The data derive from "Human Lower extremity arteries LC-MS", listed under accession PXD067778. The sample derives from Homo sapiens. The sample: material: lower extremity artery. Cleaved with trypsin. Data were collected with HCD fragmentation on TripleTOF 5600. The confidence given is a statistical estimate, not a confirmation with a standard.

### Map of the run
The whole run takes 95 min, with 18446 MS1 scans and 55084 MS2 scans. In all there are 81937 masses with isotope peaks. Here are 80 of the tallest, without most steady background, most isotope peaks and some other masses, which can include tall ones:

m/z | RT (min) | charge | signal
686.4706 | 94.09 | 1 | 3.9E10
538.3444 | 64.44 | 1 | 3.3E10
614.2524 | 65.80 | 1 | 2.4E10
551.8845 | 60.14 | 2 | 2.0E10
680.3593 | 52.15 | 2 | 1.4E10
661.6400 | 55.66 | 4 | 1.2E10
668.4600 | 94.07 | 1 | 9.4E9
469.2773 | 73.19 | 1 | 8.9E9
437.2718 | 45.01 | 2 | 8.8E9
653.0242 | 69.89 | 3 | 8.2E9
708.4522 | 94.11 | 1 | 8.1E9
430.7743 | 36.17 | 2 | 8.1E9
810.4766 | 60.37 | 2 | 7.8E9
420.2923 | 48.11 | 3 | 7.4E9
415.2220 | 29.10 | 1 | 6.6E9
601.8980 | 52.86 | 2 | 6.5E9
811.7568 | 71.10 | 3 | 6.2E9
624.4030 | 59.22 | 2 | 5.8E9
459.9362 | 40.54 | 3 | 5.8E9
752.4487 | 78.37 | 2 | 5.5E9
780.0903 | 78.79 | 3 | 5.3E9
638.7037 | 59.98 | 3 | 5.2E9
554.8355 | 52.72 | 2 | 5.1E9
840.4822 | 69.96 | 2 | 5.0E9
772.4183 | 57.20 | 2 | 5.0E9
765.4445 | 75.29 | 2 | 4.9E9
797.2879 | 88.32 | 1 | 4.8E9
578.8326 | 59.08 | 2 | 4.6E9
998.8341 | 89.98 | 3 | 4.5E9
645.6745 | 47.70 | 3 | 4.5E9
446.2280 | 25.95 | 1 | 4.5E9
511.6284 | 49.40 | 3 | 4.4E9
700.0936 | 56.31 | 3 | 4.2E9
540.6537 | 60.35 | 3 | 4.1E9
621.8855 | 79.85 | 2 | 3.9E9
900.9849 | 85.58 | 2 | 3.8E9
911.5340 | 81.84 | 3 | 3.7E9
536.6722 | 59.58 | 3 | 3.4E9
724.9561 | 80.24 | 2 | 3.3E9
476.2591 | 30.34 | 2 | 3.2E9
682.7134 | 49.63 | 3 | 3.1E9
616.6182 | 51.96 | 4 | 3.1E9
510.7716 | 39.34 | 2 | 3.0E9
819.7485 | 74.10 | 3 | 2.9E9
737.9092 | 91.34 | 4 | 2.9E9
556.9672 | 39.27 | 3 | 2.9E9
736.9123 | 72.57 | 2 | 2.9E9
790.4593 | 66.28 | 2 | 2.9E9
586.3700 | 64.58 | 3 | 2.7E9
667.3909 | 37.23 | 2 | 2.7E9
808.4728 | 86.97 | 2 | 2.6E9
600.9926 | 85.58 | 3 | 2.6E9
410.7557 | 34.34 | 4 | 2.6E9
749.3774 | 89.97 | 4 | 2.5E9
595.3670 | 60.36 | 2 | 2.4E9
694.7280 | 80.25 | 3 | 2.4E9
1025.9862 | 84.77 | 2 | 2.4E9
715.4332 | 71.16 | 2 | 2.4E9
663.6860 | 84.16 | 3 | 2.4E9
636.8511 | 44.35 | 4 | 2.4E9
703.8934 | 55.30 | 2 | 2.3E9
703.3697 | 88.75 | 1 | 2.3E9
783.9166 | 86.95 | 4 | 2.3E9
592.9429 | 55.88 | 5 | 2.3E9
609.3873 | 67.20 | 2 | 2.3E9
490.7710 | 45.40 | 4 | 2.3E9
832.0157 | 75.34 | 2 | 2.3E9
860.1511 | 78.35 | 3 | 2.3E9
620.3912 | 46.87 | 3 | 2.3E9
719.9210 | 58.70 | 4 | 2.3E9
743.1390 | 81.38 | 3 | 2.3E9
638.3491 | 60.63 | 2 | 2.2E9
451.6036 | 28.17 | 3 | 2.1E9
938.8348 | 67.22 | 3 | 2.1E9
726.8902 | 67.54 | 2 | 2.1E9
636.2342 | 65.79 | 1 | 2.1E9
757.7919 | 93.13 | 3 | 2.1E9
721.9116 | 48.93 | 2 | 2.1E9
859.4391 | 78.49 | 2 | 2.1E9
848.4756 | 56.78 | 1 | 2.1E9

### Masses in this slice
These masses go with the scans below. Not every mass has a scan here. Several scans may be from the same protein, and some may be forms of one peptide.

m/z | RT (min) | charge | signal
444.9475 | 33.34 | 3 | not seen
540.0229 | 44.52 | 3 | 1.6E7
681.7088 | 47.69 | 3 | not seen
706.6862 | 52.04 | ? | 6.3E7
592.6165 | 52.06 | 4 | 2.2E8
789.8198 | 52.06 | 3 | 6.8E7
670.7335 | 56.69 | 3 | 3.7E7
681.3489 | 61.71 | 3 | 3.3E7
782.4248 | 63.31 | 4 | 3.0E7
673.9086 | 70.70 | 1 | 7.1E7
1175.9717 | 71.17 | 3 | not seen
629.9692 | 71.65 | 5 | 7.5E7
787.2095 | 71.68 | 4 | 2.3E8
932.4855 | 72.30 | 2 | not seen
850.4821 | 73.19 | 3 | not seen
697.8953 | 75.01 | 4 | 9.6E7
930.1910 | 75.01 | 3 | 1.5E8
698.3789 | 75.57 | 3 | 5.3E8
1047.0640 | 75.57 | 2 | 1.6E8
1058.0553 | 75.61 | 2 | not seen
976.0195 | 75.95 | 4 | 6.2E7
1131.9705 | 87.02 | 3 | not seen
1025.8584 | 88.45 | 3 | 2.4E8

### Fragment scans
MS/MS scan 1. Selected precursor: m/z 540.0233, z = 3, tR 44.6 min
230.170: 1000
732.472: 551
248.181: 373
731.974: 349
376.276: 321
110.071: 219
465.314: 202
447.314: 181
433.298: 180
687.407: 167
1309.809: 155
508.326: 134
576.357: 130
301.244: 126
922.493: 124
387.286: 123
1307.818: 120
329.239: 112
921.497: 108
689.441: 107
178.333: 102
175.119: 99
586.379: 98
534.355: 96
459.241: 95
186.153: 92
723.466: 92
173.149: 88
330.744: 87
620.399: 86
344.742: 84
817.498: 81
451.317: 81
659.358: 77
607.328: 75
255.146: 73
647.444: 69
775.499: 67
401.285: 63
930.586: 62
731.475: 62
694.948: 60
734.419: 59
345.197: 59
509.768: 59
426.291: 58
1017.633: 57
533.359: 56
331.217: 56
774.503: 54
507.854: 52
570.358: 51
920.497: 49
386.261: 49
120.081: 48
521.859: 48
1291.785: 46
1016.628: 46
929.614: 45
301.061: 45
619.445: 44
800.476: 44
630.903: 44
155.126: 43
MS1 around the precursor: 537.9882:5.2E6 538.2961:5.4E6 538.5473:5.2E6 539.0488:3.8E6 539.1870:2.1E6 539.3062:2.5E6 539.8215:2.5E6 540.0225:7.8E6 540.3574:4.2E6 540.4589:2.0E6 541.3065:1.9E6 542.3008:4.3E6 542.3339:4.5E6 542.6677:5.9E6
Proposed peptides:
* [TMT6plex]-TK[TMT6plex]IQLEAK[TMT6plex] | very high, 99%
Ions assigned: whole tag = 230.17 | b1 = 331.22 | b2²⁺ = 344.74 | y1 = 376.28 | b3²⁺ = 401.29 | y2 = 447.31 | b4²⁺ = 465.31 | b5²⁺ = 521.86 | y3 = 576.36 | b6²⁺ = 586.38 | y4 = 689.44 | y5-NH3 = 800.48 | y5 = 817.50 | b4 = 929.61 | y6 = 930.59

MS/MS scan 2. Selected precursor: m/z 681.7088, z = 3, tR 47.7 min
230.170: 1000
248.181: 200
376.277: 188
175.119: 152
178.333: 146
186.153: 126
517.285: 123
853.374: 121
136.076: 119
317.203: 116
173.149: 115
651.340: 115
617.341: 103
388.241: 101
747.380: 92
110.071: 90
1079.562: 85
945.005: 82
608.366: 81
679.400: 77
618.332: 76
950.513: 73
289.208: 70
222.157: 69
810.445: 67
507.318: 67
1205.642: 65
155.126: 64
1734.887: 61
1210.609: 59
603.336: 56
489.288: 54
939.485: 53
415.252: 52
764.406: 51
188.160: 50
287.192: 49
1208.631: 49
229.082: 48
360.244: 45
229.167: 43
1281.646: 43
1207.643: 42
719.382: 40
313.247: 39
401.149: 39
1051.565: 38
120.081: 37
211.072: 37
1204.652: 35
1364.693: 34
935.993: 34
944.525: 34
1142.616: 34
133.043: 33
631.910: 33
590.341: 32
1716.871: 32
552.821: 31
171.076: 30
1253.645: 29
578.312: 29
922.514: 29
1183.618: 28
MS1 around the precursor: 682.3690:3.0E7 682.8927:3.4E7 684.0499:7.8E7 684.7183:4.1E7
Proposed peptides:
* [TMT6plex]-SAETEK[TMT6plex]EMATMK[TMT6plex] | very high, 99%
Ions assigned: whole tag = 230.17 | a1 = 289.21 | b1 = 317.20 | a2 = 360.24 | y1 = 376.28 | b2 = 388.24 | a3 = 489.29 | y2 = 507.32 | b3 = 517.29 | b6²⁺ = 552.82 | a4 = 590.34 | y3 = 608.37 | b7²⁺ = 617.34 | b4 = 618.33 | y4 = 679.40 | a5 = 719.38 | b5 = 747.38 | y5 = 810.45 | y6 = 939.49

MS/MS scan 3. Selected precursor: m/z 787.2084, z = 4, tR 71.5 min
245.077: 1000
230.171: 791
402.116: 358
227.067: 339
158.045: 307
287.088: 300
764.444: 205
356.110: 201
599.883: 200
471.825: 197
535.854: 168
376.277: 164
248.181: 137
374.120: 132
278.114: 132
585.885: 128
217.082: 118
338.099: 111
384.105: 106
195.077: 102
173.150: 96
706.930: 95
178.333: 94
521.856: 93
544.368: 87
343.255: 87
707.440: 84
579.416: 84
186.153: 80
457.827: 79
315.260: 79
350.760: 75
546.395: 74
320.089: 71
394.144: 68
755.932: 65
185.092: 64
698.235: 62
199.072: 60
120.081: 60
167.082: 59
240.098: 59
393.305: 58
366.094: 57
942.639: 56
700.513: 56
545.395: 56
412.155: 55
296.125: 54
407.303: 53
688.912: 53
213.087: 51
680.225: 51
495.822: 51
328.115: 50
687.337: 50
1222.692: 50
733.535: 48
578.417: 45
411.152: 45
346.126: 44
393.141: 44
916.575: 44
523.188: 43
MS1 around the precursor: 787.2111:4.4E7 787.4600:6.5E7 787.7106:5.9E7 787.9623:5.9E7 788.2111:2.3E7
Proposed peptides:
* [TMT6plex]-IK[TMT6plex]LEQQVDDLEGSLEQEK[TMT6plex]K[TMT6plex] | very high, 99%
Ions assigned: whole tag = 230.17 | a1 = 315.26 | b1 = 343.26 | b2²⁺ = 350.76 | y1 = 376.28 | b3²⁺ = 407.30 | b4²⁺ = 471.83 | y4²⁺ = 495.82 | b5²⁺ = 535.85 | b6²⁺ = 599.88 | y8²⁺ = 688.91 | b2 = 700.51 | b8²⁺ = 706.93 | y2 = 733.54 | b9-NH3²⁺ = 755.93 | b9²⁺ = 764.44 | b4 = 942.64

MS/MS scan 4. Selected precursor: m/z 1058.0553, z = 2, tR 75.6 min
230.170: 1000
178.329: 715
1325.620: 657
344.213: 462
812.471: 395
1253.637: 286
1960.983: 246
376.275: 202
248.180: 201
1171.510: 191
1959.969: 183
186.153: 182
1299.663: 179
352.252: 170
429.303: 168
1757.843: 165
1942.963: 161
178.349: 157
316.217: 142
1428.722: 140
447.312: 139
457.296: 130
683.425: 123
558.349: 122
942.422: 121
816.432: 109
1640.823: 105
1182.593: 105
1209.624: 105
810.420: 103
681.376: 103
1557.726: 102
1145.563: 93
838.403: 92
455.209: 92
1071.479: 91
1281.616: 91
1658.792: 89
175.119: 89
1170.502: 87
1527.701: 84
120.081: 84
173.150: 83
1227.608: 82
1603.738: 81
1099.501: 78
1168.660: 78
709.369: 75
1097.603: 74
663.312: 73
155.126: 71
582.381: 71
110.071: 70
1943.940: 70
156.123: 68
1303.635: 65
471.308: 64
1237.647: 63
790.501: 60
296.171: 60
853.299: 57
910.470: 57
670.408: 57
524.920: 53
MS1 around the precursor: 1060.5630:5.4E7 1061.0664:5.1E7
Proposed peptides: no peptide assigned

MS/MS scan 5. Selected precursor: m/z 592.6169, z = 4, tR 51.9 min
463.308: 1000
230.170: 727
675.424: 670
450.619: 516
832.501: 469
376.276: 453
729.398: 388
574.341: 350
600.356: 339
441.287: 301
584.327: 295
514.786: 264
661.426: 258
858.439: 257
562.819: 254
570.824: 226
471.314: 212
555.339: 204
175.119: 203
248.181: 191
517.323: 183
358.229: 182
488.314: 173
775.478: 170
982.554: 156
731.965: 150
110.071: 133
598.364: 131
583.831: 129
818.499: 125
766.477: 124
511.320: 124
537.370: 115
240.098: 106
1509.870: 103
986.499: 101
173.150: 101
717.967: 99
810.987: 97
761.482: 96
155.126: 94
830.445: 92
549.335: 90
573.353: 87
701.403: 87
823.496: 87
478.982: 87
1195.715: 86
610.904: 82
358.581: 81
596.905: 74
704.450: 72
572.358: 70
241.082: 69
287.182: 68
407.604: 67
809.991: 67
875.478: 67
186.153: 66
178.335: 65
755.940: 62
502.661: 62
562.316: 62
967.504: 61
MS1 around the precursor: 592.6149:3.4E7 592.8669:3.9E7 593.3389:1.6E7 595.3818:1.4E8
Proposed peptides:
* [TMT6plex]-K[TMT6plex]K[TMT6plex]EFEISNLQSK[TMT6plex] | very high, 99%
Ions assigned: whole tag = 230.17 | y3-H2O²⁺ = 287.18 | b3³⁺ = 358.58 | y1 = 376.28 | b4³⁺ = 407.60 | b5³⁺ = 450.62 | y2 = 463.31 | b6³⁺ = 488.31 | b7³⁺ = 517.32 | b3²⁺ = 537.37 | b8³⁺ = 555.34 | y3-H2O = 573.35 | y3-NH3 = 574.34 | b4²⁺ = 610.90 | b5²⁺ = 675.42 | y4 = 704.45 | b6²⁺ = 731.97 | b7-H2O²⁺ = 766.48 | b7²⁺ = 775.48 | y5 = 818.50 | b8-H2O²⁺ = 823.50 | b8²⁺ = 832.50

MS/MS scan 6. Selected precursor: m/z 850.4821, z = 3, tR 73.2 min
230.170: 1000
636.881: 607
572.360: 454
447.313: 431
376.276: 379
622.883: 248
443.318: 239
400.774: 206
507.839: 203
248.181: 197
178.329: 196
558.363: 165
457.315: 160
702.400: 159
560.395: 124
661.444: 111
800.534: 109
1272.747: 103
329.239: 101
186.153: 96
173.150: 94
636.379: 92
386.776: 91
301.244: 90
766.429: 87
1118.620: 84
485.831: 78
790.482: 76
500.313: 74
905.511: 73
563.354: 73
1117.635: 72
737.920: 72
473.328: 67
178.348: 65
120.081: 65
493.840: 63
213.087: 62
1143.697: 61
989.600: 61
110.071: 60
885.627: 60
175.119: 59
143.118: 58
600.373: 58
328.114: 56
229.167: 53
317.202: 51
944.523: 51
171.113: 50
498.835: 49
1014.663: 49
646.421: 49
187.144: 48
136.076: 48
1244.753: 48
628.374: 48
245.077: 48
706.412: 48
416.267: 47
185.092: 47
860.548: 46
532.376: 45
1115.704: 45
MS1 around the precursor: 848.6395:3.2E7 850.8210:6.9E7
Proposed peptides:
* [TMT6plex]-VK[TMT6plex]NLTEEMAGLDETIAK[TMT6plex] | high, 90%
Ions assigned: GL-CO internal = 143.12 | GL internal = 171.11 | whole tag = 230.17 | DE internal = 245.08 | a1 = 301.24 | b1 = 329.24 | y1 = 376.28 | b3²⁺ = 400.77 | y2 = 447.31 | b4²⁺ = 457.32 | b5-H2O²⁺ = 498.84 | b5²⁺ = 507.84 | y3 = 560.40 | b6-H2O²⁺ = 563.35 | b6²⁺ = 572.36 | b7-NH3²⁺ = 628.37 | b7²⁺ = 636.88 | y4 = 661.44 | b8²⁺ = 702.40 | b9²⁺ = 737.92 | b10²⁺ = 766.43 | y5 = 790.48 | b3 = 800.53 | y6 = 905.51 | b5 = 1014.66 | a7 = 1244.75 | b7 = 1272.75

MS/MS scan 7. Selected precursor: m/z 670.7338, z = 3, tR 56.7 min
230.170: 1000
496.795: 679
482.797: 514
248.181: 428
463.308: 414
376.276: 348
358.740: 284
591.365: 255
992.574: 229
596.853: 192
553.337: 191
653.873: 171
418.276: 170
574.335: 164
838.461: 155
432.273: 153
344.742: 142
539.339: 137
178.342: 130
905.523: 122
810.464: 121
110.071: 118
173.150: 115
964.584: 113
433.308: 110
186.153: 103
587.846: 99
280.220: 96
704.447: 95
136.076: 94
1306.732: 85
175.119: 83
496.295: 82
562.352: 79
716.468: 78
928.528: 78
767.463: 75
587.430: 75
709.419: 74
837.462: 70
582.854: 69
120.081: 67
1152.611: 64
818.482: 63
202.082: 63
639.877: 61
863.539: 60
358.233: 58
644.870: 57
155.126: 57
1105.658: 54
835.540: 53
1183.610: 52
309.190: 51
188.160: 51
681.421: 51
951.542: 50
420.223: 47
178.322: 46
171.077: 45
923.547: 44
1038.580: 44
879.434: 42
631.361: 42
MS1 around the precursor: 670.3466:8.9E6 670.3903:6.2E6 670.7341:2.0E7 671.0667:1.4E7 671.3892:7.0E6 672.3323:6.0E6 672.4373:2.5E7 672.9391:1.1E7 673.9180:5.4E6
Against scan 5, this peptide measures about 357.26 Da lighter. Recurring here: scan 5's y1, y2, y4 and y5. Shifted by that mass, divided by the ion's charge: scan 5's b3²⁺ to 358.74 (b2²⁺ here), b4²⁺ to 432.27 (b3²⁺ here), b5²⁺ to 496.80 (b4²⁺ here), b6²⁺ to 553.34 (b5²⁺ here), b7²⁺ to 596.85 (b6²⁺ here).
Proposed peptides:
* [TMT6plex]-K[TMT6plex]EFEISNLQSK[TMT6plex] | very high, 99%
Ions assigned: F immonium = 120.08 | SN internal = 202.08 | whole tag = 230.17 | b2²⁺ = 358.74 | y1 = 376.28 | b3²⁺ = 432.27 | y2 = 463.31 | b4²⁺ = 496.80 | b5²⁺ = 553.34 | y8²⁺ = 574.34 | b1 = 587.43 | b6-H2O²⁺ = 587.85 | y3 = 591.37 | b6²⁺ = 596.85 | b7-H2O²⁺ = 644.87 | b7²⁺ = 653.87 | y4 = 704.45 | b2 = 716.47 | y5 = 818.48 | a3 = 835.54 | b3 = 863.54 | y6 = 905.52 | a4 = 964.58 | b4 = 992.57 | b5 = 1105.66 | b7 = 1306.73

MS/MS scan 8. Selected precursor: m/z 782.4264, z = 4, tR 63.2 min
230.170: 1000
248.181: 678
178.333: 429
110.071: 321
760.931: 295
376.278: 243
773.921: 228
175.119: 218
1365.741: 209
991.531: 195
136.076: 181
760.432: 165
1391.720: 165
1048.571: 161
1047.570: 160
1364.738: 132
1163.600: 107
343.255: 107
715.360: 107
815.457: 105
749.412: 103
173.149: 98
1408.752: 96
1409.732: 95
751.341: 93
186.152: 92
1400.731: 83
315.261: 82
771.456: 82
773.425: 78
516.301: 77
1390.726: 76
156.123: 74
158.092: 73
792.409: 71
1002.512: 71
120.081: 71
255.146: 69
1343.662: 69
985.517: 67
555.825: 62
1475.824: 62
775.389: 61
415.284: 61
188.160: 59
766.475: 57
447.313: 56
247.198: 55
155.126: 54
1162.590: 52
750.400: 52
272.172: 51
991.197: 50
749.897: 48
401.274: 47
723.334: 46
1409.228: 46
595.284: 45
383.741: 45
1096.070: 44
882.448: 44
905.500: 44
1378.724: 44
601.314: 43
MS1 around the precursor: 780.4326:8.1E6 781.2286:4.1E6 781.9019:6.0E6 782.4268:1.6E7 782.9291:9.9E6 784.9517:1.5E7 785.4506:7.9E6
Proposed peptides:
* [TMT6plex]-IK[TMT6plex]EVTERAEDEEEINAELTAK[TMT6plex], carrying a sodium ion in place of a proton (+21.982 Da) at an undetermined site | low, 40%
Ions assigned: whole tag = 230.17 | a1 = 315.26 | b1 = 343.26 | y1 = 376.28 | b3²⁺ = 415.28 | y2 = 447.31 | y8²⁺ = 555.83 | b10²⁺ = 815.46

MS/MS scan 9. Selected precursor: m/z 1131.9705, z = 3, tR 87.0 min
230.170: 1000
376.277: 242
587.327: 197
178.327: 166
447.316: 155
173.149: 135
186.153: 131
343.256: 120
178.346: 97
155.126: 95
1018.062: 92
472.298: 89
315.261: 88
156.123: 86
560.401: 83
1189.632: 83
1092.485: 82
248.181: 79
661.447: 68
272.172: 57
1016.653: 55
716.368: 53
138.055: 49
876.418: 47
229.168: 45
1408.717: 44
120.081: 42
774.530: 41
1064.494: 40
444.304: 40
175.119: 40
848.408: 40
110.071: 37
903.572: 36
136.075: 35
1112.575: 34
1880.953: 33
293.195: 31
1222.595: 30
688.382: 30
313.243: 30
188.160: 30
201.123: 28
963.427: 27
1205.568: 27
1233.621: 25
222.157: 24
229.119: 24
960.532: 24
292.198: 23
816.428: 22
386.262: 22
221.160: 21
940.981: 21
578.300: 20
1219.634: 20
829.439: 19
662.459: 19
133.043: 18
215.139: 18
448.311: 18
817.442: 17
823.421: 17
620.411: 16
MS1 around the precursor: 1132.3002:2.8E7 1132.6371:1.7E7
Proposed peptides:
* [TMT6plex]-LEDEC[Carbamidomethyl]SELK[TMT6plex]K[TMT6plex]DIDDLELTLAK[TMT6plex] | very high, 99%
Ions assigned: C(cam) immonium = 133.04 | whole tag = 230.17 | a1 = 315.26 | b1 = 343.26 | y1 = 376.28 | a2 = 444.30 | y2 = 447.32 | b2 = 472.30 | y3 = 560.40 | b3 = 587.33 | y4 = 661.45 | b4 = 716.37 | y5 = 774.53 | y6 = 903.57 | b10²⁺ = 960.53 | b6 = 963.43 | y7 = 1016.65 | b11²⁺ = 1018.06 | b7 = 1092.49 | b14²⁺ = 1189.63 | b8 = 1205.57

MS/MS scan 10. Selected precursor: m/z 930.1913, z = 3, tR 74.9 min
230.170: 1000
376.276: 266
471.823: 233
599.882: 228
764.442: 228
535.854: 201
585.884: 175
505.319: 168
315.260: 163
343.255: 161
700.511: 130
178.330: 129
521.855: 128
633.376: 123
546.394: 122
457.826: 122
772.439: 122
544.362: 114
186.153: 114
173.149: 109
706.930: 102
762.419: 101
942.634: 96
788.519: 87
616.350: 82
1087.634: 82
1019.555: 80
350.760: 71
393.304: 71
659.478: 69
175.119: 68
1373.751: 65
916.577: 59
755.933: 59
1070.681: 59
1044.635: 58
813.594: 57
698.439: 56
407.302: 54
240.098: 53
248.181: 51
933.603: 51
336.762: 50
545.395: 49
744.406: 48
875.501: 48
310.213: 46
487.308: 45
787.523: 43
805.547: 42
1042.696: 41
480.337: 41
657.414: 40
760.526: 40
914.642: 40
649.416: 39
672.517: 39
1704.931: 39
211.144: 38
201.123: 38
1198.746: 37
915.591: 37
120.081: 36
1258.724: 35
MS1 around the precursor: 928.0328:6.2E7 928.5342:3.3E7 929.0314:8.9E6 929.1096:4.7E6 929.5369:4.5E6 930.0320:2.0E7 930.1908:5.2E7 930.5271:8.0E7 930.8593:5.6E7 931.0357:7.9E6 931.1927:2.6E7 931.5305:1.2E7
Relative to scan 3, this peptide measures about 357.25 Da lighter. Shared peaks include scan 3's b3²⁺, b4, b4²⁺, b5²⁺, b6²⁺, b8²⁺, b9²⁺ and y1.
Proposed peptides:
* [TMT6plex]-IK[TMT6plex]LEQQVDDLEGSLEQEK[TMT6plex] | very high, 99%
Ions assigned: SL internal = 201.12 | whole tag = 230.17 | a1 = 315.26 | b1 = 343.26 | b2²⁺ = 350.76 | y1 = 376.28 | b3²⁺ = 407.30 | b4²⁺ = 471.82 | y2-H2O = 487.31 | y2 = 505.32 | b5²⁺ = 535.85 | b6²⁺ = 599.88 | y3-NH3 = 616.35 | y3 = 633.38 | b7²⁺ = 649.42 | a2 = 672.52 | b2 = 700.51 | b8²⁺ = 706.93 | y4-H2O = 744.41 | b9-NH3²⁺ = 755.93 | y4 = 762.42 | b9²⁺ = 764.44 | b3 = 813.59 | y5 = 875.50 | a4 = 914.64 | b4 = 942.63 | y7 = 1019.56 | b6 = 1198.75

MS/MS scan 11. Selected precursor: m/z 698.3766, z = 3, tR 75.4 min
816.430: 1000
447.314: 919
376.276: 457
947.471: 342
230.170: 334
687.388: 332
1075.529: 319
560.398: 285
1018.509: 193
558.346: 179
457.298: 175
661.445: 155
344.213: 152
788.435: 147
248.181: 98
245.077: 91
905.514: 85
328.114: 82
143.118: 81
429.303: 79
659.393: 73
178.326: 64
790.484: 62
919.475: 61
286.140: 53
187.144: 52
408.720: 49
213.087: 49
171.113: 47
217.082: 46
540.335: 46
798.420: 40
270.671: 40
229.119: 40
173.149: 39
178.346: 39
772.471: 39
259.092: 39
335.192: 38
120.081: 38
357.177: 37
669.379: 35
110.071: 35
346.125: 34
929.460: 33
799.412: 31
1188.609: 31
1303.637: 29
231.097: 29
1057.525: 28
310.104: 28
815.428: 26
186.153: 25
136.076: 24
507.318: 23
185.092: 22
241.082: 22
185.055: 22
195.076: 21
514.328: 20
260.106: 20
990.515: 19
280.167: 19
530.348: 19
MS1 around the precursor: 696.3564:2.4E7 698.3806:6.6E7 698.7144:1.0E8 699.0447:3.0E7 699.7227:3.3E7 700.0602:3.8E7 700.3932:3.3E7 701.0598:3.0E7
Relative to scan 6, the neutral mass is about 456.32 Da lighter. The peaks in common include scan 6's y1, y2, y3, y4, y5 and y6. Moved by the same mass: that scan's b3 to 344.21 (b1 here), b5 to 558.35 (b3 here), b7 to 816.43 (b5 here).
Proposed peptides:
* [TMT6plex]-NLTEEMAGLDETIAK[TMT6plex] | very high, 99%
Ions assigned: GL-CO internal = 143.12 | GL internal = 171.11 | TE-H2O internal = 213.09 | DE-CO internal = 217.08 | LD internal = 229.12 | whole tag = 230.17 | TE internal = 231.10 | EE-H2O internal = 241.08 | DE internal = 245.08 | EE internal = 259.09 | MAG internal = 260.11 | GLD internal = 286.14 | DET-H2O internal = 328.11 | b1 = 344.21 | DET internal = 346.13 | AGLD internal = 357.18 | y1 = 376.28 | a2 = 429.30 | y2 = 447.31 | b2 = 457.30 | a3 = 530.35 | b3-H2O = 540.34 | b3 = 558.35 | y3 = 560.40 | a4 = 659.39 | y4 = 661.45 | b4-H2O = 669.38 | b4 = 687.39 | y5-H2O = 772.47 | a5 = 788.44 | y5 = 790.48 | b5-H2O = 798.42 | b5-NH3 = 799.41 | b5 = 816.43 | y6 = 905.51 | a6 = 919.48 | b6-H2O = 929.46 | b6 = 947.47 | a7 = 990.52 | b7 = 1018.51 | b8-H2O = 1057.53 | b8 = 1075.53 | b9 = 1188.61 | b10 = 1303.64

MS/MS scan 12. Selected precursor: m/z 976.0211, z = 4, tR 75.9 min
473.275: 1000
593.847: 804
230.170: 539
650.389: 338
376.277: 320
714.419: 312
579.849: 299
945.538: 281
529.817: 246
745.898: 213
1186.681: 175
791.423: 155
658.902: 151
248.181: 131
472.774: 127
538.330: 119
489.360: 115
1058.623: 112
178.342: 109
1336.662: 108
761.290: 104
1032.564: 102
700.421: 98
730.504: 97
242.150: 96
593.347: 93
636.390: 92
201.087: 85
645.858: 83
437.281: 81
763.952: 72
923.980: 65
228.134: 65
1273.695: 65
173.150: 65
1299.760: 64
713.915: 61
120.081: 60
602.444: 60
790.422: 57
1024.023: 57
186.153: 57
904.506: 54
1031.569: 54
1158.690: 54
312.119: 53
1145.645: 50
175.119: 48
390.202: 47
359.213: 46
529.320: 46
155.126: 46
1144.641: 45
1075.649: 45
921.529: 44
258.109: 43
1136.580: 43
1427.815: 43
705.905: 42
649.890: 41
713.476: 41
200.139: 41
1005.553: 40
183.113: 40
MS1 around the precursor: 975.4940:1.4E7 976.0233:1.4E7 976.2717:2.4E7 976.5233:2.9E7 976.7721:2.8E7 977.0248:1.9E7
Proposed peptides:
* [TMT6plex]-EK[TMT6plex]NDLQLQVQAEAEGLADAEERC[Carbamidomethyl]DQLIK[TMT6plex] | very high, 99%
Ions assigned: QV-CO internal = 200.14 | AE internal = 201.09 | QV internal = 228.13 | whole tag = 230.17 | LQ internal = 242.15 | AEG internal = 258.11 | b1 = 359.21 | y1 = 376.28 | b4²⁺ = 473.28 | y2 = 489.36 | b5²⁺ = 529.82 | b6²⁺ = 593.85 | y3 = 602.44 | y8²⁺ = 645.86 | b7²⁺ = 650.39 | K[TMT6plex]NDL internal = 700.42 | b8-NH3²⁺ = 705.91 | y4-NH3 = 713.48 | b8²⁺ = 714.42 | y4 = 730.50 | y10²⁺ = 745.90 | b9²⁺ = 763.95 | y14²⁺ = 923.98 | b4 = 945.54 | y6 = 1005.55 | y16²⁺ = 1024.02 | b5 = 1058.62 | y7-NH3 = 1144.64 | y7-NH3 13C = 1145.65 | a6 = 1158.69 | b6 = 1186.68 | b7 = 1299.76

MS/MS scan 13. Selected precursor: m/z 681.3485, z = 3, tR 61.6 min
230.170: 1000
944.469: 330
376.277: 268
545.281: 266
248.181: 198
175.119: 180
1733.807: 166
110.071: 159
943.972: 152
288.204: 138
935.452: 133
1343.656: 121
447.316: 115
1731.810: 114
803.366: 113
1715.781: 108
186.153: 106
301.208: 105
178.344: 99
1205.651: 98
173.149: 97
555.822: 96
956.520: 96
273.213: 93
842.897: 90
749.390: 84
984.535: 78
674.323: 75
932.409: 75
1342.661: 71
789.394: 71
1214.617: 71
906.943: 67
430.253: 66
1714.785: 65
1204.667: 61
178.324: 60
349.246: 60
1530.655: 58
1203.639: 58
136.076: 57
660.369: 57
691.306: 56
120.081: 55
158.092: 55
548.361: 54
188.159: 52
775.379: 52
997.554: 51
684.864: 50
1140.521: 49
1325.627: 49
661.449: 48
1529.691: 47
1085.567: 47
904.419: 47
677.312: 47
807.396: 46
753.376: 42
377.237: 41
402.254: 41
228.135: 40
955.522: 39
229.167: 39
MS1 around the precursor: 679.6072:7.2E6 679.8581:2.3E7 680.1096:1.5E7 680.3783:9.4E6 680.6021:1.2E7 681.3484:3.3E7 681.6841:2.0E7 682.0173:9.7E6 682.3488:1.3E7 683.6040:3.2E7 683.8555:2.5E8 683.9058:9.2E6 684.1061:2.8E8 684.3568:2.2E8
Proposed peptides:
* [TMT6plex]-AEDEEEINAELTAK[TMT6plex], carrying a sodium ion in place of a proton (+21.982 Da) at an undetermined site | high, 90%
Ions assigned: whole tag = 230.17 | a1 = 273.21 | b1 = 301.21 | y1 = 376.28 | a2 = 402.25 | b2 = 430.25 | y2 = 447.32 | b3 = 545.28 | y3 = 548.36 | y8²⁺ = 555.82 | y4 = 661.45 | b4 = 674.32 | y10²⁺ = 684.86 | y11²⁺ = 749.39 | b5 = 803.37 | a6 = 904.42 | b6 = 932.41 | y7 = 997.55

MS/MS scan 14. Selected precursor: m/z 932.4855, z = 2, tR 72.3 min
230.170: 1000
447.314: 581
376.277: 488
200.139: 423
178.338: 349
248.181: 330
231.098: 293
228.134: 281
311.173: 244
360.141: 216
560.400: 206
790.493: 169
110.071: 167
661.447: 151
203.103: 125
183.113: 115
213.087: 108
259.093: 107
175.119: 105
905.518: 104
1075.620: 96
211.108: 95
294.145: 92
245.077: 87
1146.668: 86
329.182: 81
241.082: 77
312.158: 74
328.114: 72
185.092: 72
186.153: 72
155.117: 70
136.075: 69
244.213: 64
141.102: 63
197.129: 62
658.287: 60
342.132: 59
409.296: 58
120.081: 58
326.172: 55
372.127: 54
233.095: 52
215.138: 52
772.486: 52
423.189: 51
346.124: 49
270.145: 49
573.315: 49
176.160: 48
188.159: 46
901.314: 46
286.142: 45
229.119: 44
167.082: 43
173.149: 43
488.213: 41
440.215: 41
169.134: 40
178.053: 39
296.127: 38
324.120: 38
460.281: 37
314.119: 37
Compared with scan 11, the neutral mass is about 229.15 Da lighter. The peaks in common include that scan's y1, y2, y3, y4, y5 and y6.
Proposed peptides:
* NLTEEMAGLDETIAK[TMT6plex] | very high, 99%
Ions assigned: a2 = 200.14 | b2-NH3 = 211.11 | b2 = 228.13 | whole tag = 230.17 | GLD internal = 286.14 | b3-H2O = 311.17 | b3-NH3 = 312.16 | DET-H2O internal = 328.11 | b3 = 329.18 | TEE-H2O internal = 342.13 | DET internal = 346.12 | TEE internal = 360.14 | y1 = 376.28 | b4-H2O = 440.22 | y2 = 447.31 | y3 = 560.40 | y4 = 661.45 | y5-H2O = 772.49 | y5 = 790.49 | y6 = 905.52 | y8 = 1075.62 | y9 = 1146.67

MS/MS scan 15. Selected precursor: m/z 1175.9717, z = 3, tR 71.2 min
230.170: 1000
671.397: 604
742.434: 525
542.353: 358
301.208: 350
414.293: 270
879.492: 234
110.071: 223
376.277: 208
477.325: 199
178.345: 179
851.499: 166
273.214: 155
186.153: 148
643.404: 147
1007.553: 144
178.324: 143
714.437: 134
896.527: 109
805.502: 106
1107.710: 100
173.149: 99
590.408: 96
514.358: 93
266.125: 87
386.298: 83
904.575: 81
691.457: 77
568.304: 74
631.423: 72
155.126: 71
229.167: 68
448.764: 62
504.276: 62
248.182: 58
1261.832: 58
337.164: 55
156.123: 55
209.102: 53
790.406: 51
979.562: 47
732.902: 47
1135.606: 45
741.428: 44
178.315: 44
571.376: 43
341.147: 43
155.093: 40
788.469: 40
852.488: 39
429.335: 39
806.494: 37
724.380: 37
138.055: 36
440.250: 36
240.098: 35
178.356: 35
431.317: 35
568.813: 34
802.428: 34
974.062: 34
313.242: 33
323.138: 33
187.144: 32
Proposed peptides:
* [TMT6plex]-ALQEAHQQTLDDLQAEEDK[TMT6plex]VNTLTK[TMT6plex] | very high, 99%
Ions assigned: H immonium = 110.07 | AH internal = 209.10 | whole tag = 230.17 | HQ internal = 266.13 | a1 = 273.21 | b1 = 301.21 | AHQ internal = 337.16 | y1 = 376.28 | a2 = 386.30 | b2 = 414.29 | b6²⁺ = 440.25 | y2 = 477.33 | b7²⁺ = 504.28 | a3 = 514.36 | b3 = 542.35 | b8²⁺ = 568.30 | K[TMT6plex]VN internal = 571.38 | y3 = 590.41 | y7²⁺ = 631.42 | a4 = 643.40 | b4 = 671.40 | y4 = 691.46 | a5 = 714.44 | b11-NH3²⁺ = 724.38 | b5 = 742.43 | y5-NH3 = 788.47 | b12²⁺ = 790.41 | y5 = 805.50 | a6 = 851.50 | b6 = 879.49 | y6 = 904.58 | y13²⁺ = 974.06 | a7 = 979.56 | b7 = 1007.55 | b8 = 1135.61 | y7 = 1261.83

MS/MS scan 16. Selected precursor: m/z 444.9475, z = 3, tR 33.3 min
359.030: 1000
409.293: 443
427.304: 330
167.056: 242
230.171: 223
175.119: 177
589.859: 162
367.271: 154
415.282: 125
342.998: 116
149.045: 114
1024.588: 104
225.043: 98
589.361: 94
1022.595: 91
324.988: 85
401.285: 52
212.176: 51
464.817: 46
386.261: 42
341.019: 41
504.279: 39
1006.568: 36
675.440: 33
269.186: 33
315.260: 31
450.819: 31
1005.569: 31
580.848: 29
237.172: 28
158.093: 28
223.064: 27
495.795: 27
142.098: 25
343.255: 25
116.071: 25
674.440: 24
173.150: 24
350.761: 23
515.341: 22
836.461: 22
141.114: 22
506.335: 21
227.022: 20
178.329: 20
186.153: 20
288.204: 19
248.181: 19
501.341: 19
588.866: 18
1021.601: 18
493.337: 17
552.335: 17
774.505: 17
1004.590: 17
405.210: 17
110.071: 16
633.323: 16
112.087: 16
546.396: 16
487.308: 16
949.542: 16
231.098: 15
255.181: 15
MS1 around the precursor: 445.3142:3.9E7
Proposed peptides:
* [TMT6plex]-IK[TMT6plex]EVTER | high, 90%
Ions assigned: R-NH3 immonium = 112.09 | y1-NH3 = 158.09 | y1 = 175.12 | whole tag = 230.17 | a1 = 315.26 | b1 = 343.26 | b2²⁺ = 350.76 | y3 = 405.21 | b3²⁺ = 415.28 | b4²⁺ = 464.82 | y6²⁺ = 495.80 | y4 = 504.28 | b5-H2O²⁺ = 506.34 | b5²⁺ = 515.34 | y5 = 633.32

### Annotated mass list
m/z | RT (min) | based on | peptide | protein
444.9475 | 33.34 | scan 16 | [TMT6plex]-IK[TMT6plex]EVTER | MYH2 (or a close relative)
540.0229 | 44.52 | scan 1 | [TMT6plex]-TK[TMT6plex]IQLEAK[TMT6plex] | MYH2 (or a close relative)
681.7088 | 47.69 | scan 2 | [TMT6plex]-SAETEK[TMT6plex]EMATMK[TMT6plex] | MYH2 (or a close relative)
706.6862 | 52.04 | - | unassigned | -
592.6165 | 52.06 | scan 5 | [TMT6plex]-K[TMT6plex]K[TMT6plex]EFEISNLQSK[TMT6plex] | MYH2
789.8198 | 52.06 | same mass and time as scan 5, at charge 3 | [TMT6plex]-K[TMT6plex]K[TMT6plex]EFEISNLQSK[TMT6plex] | MYH2
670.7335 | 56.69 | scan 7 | [TMT6plex]-K[TMT6plex]EFEISNLQSK[TMT6plex] | MYH2
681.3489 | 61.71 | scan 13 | [TMT6plex]-AEDEEEINAELTAK[TMT6plex] + a sodium ion in place of a proton (+21.982 Da) (site open) | MYH2 (or a close relative)
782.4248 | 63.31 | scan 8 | [TMT6plex]-IK[TMT6plex]EVTERAEDEEEINAELTAK[TMT6plex], carrying a sodium ion in place of a proton (+21.982 Da) at an undetermined site (only a guess) | MYH2 (or a close relative), if the peptide is right
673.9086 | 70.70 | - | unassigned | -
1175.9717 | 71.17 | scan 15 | [TMT6plex]-ALQEAHQQTLDDLQAEEDK[TMT6plex]VNTLTK[TMT6plex] | MYH2 (or a close relative)
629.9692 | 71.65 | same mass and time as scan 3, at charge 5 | [TMT6plex]-IK[TMT6plex]LEQQVDDLEGSLEQEK[TMT6plex]K[TMT6plex] | MYH2 (or a close relative)
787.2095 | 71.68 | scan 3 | [TMT6plex]-IK[TMT6plex]LEQQVDDLEGSLEQEK[TMT6plex]K[TMT6plex] | MYH2 (or a close relative)
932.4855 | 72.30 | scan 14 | NLTEEMAGLDETIAK[TMT6plex] | MYH2 (or a close relative)
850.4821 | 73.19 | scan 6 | [TMT6plex]-VK[TMT6plex]NLTEEMAGLDETIAK[TMT6plex] | MYH2 (or a close relative)
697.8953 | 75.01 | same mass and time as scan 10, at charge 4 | [TMT6plex]-IK[TMT6plex]LEQQVDDLEGSLEQEK[TMT6plex] | MYH2 (or a close relative)
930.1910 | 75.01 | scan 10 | [TMT6plex]-IK[TMT6plex]LEQQVDDLEGSLEQEK[TMT6plex] | MYH2 (or a close relative)
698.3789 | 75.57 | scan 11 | [TMT6plex]-NLTEEMAGLDETIAK[TMT6plex] | MYH2 (or a close relative)
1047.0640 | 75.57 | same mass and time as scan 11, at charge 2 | [TMT6plex]-NLTEEMAGLDETIAK[TMT6plex] | MYH2 (or a close relative)
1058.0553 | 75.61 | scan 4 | unassigned | -
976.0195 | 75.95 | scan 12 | [TMT6plex]-EK[TMT6plex]NDLQLQVQAEAEGLADAEERC[Carbamidomethyl]DQLIK[TMT6plex] | MYH2
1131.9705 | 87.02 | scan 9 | [TMT6plex]-LEDEC[Carbamidomethyl]SELK[TMT6plex]K[TMT6plex]DIDDLELTLAK[TMT6plex] | MYH2 (or a close relative)
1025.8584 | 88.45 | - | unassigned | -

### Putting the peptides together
- Scans 1, 2, 3, 5, 6, 7, 9, 10, 11, 12, 13, 14, 15 and 16: 13 peptides of Myosin-2 (MYH2, Q9UKX2). These scans cover residues 848-859, 889-945, 949-969, 981-997, 1004-1028, 1031-1049 and 1088-1099 of its 1941 residues. 10 of the peptides could also come from a close relative. Scan 8 may belong here too.